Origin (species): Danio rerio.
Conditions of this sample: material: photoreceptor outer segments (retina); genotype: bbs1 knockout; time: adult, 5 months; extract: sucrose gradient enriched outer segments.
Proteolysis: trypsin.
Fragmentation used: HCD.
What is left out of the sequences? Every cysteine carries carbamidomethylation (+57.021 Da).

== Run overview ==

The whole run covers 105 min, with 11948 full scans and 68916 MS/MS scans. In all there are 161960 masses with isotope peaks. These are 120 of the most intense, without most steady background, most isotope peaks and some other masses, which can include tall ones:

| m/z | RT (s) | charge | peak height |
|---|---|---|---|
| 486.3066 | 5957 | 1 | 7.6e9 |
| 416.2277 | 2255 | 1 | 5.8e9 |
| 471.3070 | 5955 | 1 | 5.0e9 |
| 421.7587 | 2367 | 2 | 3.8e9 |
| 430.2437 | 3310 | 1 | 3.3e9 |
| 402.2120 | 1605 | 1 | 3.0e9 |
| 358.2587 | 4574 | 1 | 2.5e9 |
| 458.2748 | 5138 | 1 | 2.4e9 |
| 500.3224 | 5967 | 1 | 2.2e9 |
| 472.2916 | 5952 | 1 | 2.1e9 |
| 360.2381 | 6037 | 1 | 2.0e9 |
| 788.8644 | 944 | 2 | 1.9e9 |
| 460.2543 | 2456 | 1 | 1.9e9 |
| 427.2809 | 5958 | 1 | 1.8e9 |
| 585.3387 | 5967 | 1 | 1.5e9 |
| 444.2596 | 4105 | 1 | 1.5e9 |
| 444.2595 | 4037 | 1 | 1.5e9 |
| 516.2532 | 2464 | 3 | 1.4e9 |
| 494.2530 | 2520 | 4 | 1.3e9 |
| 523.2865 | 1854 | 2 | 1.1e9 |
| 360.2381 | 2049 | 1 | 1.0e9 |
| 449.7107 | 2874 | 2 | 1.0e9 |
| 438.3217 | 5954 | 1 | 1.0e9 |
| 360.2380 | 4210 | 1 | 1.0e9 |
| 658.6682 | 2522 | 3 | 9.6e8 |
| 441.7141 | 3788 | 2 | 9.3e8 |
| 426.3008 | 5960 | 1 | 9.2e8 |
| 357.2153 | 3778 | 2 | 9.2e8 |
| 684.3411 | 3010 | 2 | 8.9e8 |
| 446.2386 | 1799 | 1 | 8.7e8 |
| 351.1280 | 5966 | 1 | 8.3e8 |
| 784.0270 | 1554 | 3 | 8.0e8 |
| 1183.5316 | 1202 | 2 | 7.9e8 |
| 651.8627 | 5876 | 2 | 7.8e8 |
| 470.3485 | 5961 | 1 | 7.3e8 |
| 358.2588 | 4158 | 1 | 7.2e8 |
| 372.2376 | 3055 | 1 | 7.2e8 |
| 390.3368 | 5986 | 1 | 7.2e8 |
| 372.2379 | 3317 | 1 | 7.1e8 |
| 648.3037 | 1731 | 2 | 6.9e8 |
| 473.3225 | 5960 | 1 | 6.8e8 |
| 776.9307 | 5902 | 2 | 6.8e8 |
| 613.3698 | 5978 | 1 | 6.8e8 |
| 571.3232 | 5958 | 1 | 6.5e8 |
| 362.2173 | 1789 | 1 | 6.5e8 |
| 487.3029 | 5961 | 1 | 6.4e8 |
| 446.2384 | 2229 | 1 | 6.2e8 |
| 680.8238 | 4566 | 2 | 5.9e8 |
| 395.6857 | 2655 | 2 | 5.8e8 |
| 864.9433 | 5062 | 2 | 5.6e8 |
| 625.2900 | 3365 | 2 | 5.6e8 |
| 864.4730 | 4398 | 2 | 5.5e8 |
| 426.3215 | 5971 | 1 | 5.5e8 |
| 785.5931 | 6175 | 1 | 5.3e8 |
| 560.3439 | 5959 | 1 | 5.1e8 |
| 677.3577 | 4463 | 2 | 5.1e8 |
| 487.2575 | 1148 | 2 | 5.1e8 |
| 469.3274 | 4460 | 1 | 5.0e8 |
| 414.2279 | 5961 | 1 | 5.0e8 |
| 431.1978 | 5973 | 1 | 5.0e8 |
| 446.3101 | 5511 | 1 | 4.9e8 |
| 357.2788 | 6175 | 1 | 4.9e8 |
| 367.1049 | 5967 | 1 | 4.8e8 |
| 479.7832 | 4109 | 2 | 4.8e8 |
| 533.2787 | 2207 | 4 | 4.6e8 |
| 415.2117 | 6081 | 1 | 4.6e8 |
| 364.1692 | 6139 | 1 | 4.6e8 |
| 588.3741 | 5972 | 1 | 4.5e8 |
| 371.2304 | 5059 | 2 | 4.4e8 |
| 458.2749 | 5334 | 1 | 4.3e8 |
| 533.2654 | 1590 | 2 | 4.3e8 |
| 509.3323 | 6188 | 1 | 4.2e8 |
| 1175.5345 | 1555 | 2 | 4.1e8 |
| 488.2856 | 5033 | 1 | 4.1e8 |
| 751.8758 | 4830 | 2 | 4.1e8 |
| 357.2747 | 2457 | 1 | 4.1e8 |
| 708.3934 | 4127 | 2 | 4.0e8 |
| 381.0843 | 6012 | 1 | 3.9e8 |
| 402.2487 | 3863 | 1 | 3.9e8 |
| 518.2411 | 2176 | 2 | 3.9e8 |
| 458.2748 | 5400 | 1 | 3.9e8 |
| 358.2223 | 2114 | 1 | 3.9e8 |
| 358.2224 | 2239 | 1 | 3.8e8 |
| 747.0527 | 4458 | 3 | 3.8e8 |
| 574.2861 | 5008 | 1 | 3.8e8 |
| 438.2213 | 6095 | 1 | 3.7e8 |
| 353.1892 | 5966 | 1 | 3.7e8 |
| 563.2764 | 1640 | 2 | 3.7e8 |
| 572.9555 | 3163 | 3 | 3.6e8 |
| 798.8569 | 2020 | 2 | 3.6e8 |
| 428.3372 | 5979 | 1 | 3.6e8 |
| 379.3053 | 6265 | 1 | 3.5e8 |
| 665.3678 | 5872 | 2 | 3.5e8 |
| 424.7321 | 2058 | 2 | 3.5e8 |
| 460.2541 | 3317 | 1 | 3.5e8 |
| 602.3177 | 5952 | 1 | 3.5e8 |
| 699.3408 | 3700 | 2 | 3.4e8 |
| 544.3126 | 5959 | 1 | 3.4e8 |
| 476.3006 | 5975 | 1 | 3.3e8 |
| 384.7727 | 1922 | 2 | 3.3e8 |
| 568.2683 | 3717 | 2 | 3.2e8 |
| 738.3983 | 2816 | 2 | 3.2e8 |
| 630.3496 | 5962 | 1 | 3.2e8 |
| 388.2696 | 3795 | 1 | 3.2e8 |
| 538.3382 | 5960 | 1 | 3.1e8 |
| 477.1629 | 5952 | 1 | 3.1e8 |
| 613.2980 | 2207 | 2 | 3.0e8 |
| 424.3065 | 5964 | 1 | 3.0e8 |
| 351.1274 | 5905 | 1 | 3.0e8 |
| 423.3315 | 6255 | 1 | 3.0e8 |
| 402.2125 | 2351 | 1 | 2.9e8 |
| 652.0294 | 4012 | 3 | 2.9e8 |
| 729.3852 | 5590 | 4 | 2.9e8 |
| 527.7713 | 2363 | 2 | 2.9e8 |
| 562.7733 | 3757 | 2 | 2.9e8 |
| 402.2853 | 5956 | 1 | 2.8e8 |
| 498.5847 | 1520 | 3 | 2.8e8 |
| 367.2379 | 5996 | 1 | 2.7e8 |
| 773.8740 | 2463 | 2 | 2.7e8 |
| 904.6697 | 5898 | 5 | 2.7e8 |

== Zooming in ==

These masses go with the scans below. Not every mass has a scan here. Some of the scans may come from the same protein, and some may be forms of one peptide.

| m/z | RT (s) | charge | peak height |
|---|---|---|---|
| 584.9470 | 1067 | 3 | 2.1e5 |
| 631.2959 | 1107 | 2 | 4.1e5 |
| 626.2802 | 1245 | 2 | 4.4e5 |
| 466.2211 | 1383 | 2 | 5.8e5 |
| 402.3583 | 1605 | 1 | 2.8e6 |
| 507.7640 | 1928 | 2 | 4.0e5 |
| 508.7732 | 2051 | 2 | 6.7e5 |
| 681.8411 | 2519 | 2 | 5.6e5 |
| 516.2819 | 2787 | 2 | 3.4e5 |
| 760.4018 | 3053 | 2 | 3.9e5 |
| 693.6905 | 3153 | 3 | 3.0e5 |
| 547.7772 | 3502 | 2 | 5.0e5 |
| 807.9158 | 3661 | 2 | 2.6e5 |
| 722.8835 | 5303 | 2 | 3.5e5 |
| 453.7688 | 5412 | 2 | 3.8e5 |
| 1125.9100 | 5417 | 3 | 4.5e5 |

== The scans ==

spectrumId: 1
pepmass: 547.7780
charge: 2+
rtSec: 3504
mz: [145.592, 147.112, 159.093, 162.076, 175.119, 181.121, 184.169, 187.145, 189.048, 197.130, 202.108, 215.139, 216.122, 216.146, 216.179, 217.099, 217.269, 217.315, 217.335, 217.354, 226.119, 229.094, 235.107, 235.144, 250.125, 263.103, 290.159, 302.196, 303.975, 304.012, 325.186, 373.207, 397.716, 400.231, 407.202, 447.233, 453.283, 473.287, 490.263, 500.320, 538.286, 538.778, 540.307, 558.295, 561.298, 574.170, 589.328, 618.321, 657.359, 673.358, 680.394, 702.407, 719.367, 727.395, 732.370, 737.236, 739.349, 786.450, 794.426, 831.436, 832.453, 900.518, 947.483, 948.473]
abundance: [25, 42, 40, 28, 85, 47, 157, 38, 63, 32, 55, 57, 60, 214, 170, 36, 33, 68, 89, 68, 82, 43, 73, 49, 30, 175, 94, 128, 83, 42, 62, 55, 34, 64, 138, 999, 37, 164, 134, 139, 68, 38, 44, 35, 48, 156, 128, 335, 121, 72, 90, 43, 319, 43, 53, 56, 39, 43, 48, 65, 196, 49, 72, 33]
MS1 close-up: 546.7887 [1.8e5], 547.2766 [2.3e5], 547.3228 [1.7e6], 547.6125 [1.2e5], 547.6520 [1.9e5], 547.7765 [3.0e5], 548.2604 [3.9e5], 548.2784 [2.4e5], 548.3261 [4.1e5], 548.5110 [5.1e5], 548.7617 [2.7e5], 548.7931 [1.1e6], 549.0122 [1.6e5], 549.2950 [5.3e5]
Peaks accounted for: y1 +R at 175.119, y5 at 561.298, y6 +G at 618.321, y7 +T at 719.367, y8 +L at 832.453, y9 +D at 947.483, b2 +FD at 263.103, a2 at 235.107, parent-18^2+ at 538.778
Likeliest peptide: FDLTGGSLER (almost certain, 99%)
Source protein: Dynactin subunit 1a isoform X1 (dctn1a, A0AC58FY45)

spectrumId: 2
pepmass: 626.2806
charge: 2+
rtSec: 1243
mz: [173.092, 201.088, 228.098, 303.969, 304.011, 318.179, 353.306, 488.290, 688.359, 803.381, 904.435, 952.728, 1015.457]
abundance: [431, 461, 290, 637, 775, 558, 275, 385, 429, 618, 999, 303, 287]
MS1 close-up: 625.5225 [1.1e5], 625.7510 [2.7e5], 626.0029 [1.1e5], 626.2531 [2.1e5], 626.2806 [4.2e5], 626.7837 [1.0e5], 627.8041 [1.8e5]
Peaks accounted for: y3 +GNK at 318.179, y5 +GL at 488.290, y7 +AE at 688.359, y8 +D at 803.381, y9 +T at 904.435, b2 +AE at 201.088, a2 at 173.092
Likeliest peptide: AEM[Oxidation]TDAEGLGNK (almost certain, 99%)
Source protein: Dynactin subunit 1a isoform X1 (dctn1a, A0AC58FY45)

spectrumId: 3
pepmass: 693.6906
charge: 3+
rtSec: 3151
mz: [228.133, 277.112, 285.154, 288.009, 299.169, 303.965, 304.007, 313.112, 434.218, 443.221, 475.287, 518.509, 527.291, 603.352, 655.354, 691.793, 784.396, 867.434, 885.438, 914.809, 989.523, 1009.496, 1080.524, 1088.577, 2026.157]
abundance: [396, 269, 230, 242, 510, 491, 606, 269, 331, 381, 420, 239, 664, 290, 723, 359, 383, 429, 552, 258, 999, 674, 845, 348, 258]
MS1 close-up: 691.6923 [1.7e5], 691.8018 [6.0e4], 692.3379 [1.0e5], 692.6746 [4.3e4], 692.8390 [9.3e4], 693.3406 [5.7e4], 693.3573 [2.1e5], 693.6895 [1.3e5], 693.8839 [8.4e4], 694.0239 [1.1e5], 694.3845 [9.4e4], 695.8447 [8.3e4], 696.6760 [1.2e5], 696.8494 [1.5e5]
Peaks accounted for: y4 at 475.287, y5 +Q at 603.352, y8 +DYQ at 1009.496, y9 +A at 1080.524, b5 at 527.291, b6 +Q at 655.354, b7 +E at 784.396, b8 +T at 885.438, b8^2+ at 443.221, b8-18 at 867.434, b8-18^2+ at 434.218, int. IN at 228.133
Likeliest peptide: RVEAAQETLADYQQTINK via the M+1 peak (highly likely, 90%)
Source protein: Dynactin subunit 1a isoform X1 (dctn1a, A0AC58FY45)

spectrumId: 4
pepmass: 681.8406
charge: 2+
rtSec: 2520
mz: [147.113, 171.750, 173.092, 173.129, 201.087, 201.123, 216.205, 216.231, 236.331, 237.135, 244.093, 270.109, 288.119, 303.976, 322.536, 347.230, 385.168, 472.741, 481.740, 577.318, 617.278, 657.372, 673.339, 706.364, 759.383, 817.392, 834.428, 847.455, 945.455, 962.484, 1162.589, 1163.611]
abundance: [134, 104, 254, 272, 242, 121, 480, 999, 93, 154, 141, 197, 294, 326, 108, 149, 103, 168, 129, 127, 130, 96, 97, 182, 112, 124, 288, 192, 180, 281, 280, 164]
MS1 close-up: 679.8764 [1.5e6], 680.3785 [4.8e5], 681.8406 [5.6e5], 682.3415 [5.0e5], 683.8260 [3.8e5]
Peaks accounted for: y1 +K at 147.113, y3 +SL at 347.230, y5 +TE at 577.318, y6 +E at 706.364, y7 +Q at 834.428, y8 +Q at 962.484, y8^2+ at 481.740, y10 +SL at 1162.589, b2 +AE at 201.087, b3 +S at 288.119, y7-17 at 817.392, y8-17 at 945.455, y8-18^2+ at 472.741, b3-18 at 270.109, a2 at 173.092, parent-17^2+ at 673.339, int. SL-28 at 173.129, int. SL at 201.123
Likeliest peptide: AESLQQETESLK (almost certain, 99%)
Source protein: Dynactin subunit 1a isoform X1 (dctn1a, A0AC58FY45)

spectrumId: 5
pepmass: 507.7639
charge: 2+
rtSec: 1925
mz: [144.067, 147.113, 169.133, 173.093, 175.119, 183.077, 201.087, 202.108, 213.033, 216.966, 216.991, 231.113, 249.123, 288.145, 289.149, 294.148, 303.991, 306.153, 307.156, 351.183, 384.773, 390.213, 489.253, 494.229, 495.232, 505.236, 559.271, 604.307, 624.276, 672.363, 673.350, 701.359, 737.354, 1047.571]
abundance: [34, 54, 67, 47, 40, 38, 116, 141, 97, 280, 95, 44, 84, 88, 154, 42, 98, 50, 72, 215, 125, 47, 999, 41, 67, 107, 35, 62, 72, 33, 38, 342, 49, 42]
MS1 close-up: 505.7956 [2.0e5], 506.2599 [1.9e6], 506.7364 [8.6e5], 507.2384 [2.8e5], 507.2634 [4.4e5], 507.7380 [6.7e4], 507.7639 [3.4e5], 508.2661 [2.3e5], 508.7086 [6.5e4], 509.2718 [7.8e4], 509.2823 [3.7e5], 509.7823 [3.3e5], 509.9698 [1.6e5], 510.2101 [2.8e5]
Peaks accounted for: y1 +R at 175.119, y4 +SAG at 390.213, y5 +D at 505.236, y6 +V at 604.307, y7 +P at 701.359, y7^2+ at 351.183, b2 +EA at 201.087, b2-18 at 183.077, a2 at 173.093
Likeliest peptide: EALPVDSAGR (almost certain, 99%)
Source protein: Protein ABHD14A (abhd14a, Q1LV46)

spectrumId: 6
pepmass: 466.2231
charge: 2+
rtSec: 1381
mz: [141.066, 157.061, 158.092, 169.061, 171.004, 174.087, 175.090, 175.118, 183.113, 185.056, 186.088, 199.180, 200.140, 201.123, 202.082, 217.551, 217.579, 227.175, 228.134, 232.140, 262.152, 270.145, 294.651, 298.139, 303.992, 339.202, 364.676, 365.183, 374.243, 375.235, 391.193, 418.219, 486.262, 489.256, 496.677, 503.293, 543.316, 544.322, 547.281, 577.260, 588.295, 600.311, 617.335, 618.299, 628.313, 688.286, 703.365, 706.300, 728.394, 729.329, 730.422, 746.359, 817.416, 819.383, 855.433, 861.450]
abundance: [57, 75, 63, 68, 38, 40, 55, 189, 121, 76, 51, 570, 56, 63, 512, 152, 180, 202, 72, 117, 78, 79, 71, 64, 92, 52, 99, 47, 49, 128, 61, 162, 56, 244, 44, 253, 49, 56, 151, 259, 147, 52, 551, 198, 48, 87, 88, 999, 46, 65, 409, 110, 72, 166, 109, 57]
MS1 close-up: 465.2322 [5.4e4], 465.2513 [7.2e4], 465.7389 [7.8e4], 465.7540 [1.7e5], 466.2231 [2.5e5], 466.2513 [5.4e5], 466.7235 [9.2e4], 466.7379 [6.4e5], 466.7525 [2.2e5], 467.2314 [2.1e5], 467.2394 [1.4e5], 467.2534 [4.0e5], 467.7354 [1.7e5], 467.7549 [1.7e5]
Peaks accounted for: y1 +R at 175.118, y2 +G at 232.140, y3 +W at 418.219, y4 +A at 489.256, y5 +E at 618.299, y6 +Q at 746.359, b2 +AN at 186.088, y6-17 at 729.329, y6-18^2+ at 364.676, b2-17 at 169.061, a2 at 158.092
Likeliest peptide: ANQEAWGR (almost certain, 99%)
Source protein: PHD finger protein 24 isoform X1 (phf24, A0A8M9QKZ1)

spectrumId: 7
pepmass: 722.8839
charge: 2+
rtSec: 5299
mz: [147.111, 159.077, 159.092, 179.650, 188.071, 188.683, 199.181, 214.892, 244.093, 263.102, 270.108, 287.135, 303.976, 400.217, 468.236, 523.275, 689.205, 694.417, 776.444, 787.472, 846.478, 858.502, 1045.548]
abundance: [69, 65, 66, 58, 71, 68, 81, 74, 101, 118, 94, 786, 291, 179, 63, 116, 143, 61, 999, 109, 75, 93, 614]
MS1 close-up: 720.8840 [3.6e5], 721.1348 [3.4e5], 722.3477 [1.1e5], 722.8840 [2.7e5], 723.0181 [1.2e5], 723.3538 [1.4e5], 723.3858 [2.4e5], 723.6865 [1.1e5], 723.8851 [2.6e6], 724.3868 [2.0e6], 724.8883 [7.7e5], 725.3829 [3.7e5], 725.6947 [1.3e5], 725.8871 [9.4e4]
Peaks accounted for: y6 at 776.444, y9 +PGD at 1045.548, y9^2+ at 523.275, b2 +TG at 159.077, b3 +Q at 287.135, b4 +L at 400.217, b3-17 at 270.108
Likeliest peptide: TGQLPGDPPLFFR (highly likely, 90%)
Source protein: Protein ABHD14A (abhd14a, Q1LV46)

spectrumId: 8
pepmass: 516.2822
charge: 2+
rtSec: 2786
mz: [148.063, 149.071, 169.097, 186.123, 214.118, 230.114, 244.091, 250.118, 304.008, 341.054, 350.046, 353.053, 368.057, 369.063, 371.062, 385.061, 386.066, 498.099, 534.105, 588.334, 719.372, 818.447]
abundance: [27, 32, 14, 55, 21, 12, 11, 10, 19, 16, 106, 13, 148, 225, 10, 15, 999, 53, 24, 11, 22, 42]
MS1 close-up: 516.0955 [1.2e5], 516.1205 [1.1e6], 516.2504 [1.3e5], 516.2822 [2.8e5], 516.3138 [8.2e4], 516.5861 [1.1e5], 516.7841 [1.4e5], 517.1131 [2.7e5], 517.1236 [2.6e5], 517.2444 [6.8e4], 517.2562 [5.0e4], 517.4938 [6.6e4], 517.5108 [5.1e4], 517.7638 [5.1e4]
Peaks accounted for: y5 at 588.334, y6 +M at 719.372, y7 +V at 818.447, b2 +NV at 214.118, a2 at 186.123
Likeliest peptide: NVVMEAIQK (highly likely, 90%)
Source protein: Ribulose-phosphate 3-epimerase (rpe, Q6PBW9)

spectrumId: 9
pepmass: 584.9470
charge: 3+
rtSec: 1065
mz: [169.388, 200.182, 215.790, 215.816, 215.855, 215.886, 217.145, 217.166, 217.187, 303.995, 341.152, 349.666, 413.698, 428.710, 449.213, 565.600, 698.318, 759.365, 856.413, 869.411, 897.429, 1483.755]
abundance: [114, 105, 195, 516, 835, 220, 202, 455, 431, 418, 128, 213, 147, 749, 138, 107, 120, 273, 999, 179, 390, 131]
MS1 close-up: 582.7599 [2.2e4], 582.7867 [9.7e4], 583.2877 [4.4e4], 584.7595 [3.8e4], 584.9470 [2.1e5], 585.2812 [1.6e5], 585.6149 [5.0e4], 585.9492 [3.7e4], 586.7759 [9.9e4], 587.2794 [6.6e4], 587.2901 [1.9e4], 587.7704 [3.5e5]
Peaks accounted for: y6 at 759.365, y7 +P at 856.413, y7^2+ at 428.710, b6 at 698.318, b6^2+ at 349.666, b7^2+ +Q at 413.698, b8 +A at 897.429, b8^2+ at 449.213, b3-18 at 341.152
Likeliest peptide: DSRPNQQAPPTEEQR (highly likely, 90%)
Source protein: PHD finger protein 24 isoform X1 (phf24, A0A8M9QKZ1)

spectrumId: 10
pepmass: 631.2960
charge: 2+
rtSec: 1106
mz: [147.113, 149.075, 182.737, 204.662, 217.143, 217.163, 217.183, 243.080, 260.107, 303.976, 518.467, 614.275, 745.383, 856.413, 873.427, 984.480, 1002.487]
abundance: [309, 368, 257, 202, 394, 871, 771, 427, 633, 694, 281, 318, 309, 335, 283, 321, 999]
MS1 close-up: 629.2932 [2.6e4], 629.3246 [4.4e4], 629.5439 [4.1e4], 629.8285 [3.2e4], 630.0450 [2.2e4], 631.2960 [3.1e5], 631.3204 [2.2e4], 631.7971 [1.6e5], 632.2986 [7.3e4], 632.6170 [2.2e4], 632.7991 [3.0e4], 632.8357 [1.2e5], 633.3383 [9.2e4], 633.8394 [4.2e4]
Peaks accounted for: y1 +K at 147.113, y6 at 745.383, y8 +EQ at 1002.487, b2 +MQ at 260.107, y7-17 at 856.413, y8-18 at 984.480, b2-17 at 243.080
Likeliest peptide: MQEQQNDLQK (highly likely, 90%)
Source protein: Dynactin subunit 1a isoform X1 (dctn1a, A0AC58FY45)

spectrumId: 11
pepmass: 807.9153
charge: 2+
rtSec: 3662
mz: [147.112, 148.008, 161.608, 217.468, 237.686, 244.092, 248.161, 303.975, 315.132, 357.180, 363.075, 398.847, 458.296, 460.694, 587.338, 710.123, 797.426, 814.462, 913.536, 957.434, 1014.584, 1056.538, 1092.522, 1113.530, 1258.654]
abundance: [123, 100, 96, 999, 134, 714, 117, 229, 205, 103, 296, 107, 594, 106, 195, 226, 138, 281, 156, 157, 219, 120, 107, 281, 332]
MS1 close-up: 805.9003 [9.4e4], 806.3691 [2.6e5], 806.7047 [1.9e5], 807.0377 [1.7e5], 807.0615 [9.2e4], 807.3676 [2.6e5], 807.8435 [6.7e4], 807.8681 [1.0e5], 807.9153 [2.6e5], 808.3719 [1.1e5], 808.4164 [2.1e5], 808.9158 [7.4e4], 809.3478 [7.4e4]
Peaks accounted for: y1 +K at 147.112, y2 +T at 248.161, y4 +PL at 458.296, y5 +E at 587.338, y7 +QV at 814.462, y8 +V at 913.536, y9 +T at 1014.584, y11 +DE at 1258.654, b2 +DQ at 244.092, b3 +L at 357.180
Likeliest peptide: DQLDETVQVEPLTK (almost certain, 99%)
Source protein: Dynactin subunit 1a isoform X1 (dctn1a, A0AC58FY45)

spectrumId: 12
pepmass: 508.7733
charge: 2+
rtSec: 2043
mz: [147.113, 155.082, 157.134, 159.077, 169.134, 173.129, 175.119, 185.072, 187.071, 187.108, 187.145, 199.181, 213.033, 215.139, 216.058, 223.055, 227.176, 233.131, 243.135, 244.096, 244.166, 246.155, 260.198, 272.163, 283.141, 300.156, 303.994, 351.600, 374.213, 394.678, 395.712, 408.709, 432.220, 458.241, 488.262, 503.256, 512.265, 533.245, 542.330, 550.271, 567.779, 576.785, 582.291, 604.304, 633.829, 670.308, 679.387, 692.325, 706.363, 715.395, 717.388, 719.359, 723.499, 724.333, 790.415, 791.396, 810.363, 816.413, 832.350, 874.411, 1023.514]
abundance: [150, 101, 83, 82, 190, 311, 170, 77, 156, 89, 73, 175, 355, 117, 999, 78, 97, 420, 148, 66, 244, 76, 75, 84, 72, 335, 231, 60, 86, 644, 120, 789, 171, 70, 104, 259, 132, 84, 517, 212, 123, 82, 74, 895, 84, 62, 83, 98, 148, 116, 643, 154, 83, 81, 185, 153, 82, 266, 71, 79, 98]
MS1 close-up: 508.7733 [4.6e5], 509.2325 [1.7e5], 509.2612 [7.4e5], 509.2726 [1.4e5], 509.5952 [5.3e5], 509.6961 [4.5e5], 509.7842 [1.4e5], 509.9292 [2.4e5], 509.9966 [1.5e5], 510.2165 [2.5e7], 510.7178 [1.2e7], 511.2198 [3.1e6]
Peaks accounted for: y1 +R at 175.119, y2 +A at 246.155, y4 +GE at 432.220, y5 +A at 503.256, y6 +T at 604.304, y7 +I at 717.388, b2 +DA at 187.071, b3 +I at 300.156, a2 at 159.077, a3 at 272.163
Likeliest peptide: DAIITAGEAR (almost certain, 99%)
Source protein: PHD finger protein 24 isoform X1 (phf24, A0A8M9QKZ1)

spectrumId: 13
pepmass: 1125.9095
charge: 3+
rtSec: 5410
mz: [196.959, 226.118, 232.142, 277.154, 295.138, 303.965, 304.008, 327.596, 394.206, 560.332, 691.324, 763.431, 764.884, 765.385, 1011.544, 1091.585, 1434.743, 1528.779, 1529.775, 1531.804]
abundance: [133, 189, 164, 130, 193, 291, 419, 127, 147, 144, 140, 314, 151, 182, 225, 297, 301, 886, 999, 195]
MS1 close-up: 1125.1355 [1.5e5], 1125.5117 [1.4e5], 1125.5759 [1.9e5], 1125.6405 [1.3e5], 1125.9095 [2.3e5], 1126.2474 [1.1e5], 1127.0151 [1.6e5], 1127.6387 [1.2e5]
Peaks accounted for: y7 at 763.431, y9 +TF at 1011.544, y14 at 1528.779, y14^2+ at 764.884, b10 at 1091.585, b13 +SQQ at 1434.743, b14 +P at 1531.804, int. QP at 226.118, y14^2+ isotope at 765.385, y14 isotope at 1529.775
Likeliest peptide: LQAEVSQHVVSQQPGASVPSDFATFPTATFVK via the M+2 peak (about even, 60%)
Source protein: Dynactin subunit 1a isoform X1 (dctn1a, A0AC58FY45), if the peptide is right

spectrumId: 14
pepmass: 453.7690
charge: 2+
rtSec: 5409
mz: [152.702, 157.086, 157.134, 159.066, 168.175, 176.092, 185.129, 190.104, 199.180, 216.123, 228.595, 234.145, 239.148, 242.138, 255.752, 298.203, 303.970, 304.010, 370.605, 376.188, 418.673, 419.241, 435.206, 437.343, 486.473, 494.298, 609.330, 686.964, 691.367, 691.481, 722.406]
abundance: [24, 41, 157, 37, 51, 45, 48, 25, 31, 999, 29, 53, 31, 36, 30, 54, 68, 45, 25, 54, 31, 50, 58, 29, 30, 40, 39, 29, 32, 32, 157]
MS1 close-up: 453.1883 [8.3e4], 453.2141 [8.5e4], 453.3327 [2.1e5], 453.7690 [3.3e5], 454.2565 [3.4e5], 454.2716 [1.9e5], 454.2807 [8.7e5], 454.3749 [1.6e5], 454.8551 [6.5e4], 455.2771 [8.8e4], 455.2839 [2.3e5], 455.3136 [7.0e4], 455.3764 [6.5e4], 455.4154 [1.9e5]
Peaks accounted for: y2 +SK at 234.145, y4 +FL at 494.298, y5 +D at 609.330, y6 +L at 722.406, b2 +AL at 185.129, a2 at 157.134, int. LDF at 376.188
Likeliest peptide: ALLDFLSK (almost certain, 98%)
Source protein: Protein ABHD14A (abhd14a, Q1LV46)

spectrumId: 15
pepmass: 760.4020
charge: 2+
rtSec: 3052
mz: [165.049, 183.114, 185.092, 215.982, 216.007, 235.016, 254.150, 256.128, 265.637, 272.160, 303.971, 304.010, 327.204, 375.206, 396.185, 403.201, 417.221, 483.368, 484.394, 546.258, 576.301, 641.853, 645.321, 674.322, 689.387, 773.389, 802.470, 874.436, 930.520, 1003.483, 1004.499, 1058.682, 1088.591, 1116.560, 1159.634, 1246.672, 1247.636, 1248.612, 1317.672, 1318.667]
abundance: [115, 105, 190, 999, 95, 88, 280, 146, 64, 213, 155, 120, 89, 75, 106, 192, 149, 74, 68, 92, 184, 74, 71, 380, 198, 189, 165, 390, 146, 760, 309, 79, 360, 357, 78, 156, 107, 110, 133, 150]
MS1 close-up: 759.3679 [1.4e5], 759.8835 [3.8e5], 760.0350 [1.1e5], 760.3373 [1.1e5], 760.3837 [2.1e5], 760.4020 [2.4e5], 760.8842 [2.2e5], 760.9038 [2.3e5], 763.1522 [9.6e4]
Peaks accounted for: y5 at 576.301, y6 +L at 689.387, y7 +L at 802.470, y8 +Q at 930.520, y10 +SA at 1088.591, y11 +A at 1159.634, y12 +S at 1246.672, b2-18 at 185.092, b3-18 at 256.128
Likeliest peptide: TTASASAQLLEQTAK (almost certain, 99%)
Source protein: Dynactin subunit 1a isoform X1 (dctn1a, A0AC58FY45)

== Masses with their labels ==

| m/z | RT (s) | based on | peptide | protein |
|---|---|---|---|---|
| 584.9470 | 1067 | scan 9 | DSRPNQQAPPTEEQR | phf24 |
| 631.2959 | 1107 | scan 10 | MQEQQNDLQK | dctn1a |
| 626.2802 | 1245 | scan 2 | AEM[Oxidation]TDAEGLGNK | dctn1a |
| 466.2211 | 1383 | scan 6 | ANQEAWGR | phf24 |
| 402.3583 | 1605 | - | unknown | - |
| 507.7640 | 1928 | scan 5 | EALPVDSAGR | abhd14a |
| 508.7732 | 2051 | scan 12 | DAIITAGEAR | phf24 |
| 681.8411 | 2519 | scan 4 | AESLQQETESLK | dctn1a |
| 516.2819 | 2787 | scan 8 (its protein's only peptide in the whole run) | NVVMEAIQK | rpe (rests on one peptide) |
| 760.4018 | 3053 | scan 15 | TTASASAQLLEQTAK | dctn1a |
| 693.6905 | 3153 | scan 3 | RVEAAQETLADYQQTINK via the M+1 peak | dctn1a |
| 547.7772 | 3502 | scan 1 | FDLTGGSLER | dctn1a |
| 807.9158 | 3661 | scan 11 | DQLDETVQVEPLTK | dctn1a |
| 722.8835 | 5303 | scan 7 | TGQLPGDPPLFFR | abhd14a |
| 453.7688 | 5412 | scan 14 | ALLDFLSK | abhd14a |
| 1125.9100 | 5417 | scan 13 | LQAEVSQHVVSQQPGASVPSDFATFPTATFVK via the M+2 peak (uncertain) | dctn1a, if the peptide is right |

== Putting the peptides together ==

- Scans 1, 2, 3, 4, 10, 11 and 15: 7 peptides of Dynactin subunit 1a isoform X1 (dctn1a, A0AC58FY45). These scans cover residues 246-255, 299-310, 483-500, 611-620, 690-703, 914-925 and 1149-1163 of its 1250 residues. Scan 13 may belong here too.
- Scans 5, 7 and 14: 3 peptides of Protein ABHD14A (abhd14a, Q1LV46). These scans cover residues 66-88 and 261-268 of its 270 residues.
- Scans 6, 9 and 12: 3 peptides of PHD finger protein 24 isoform X1 (phf24, A0A8M9QKZ1). These scans cover residues 69-91 and 319-328 of its 421 residues.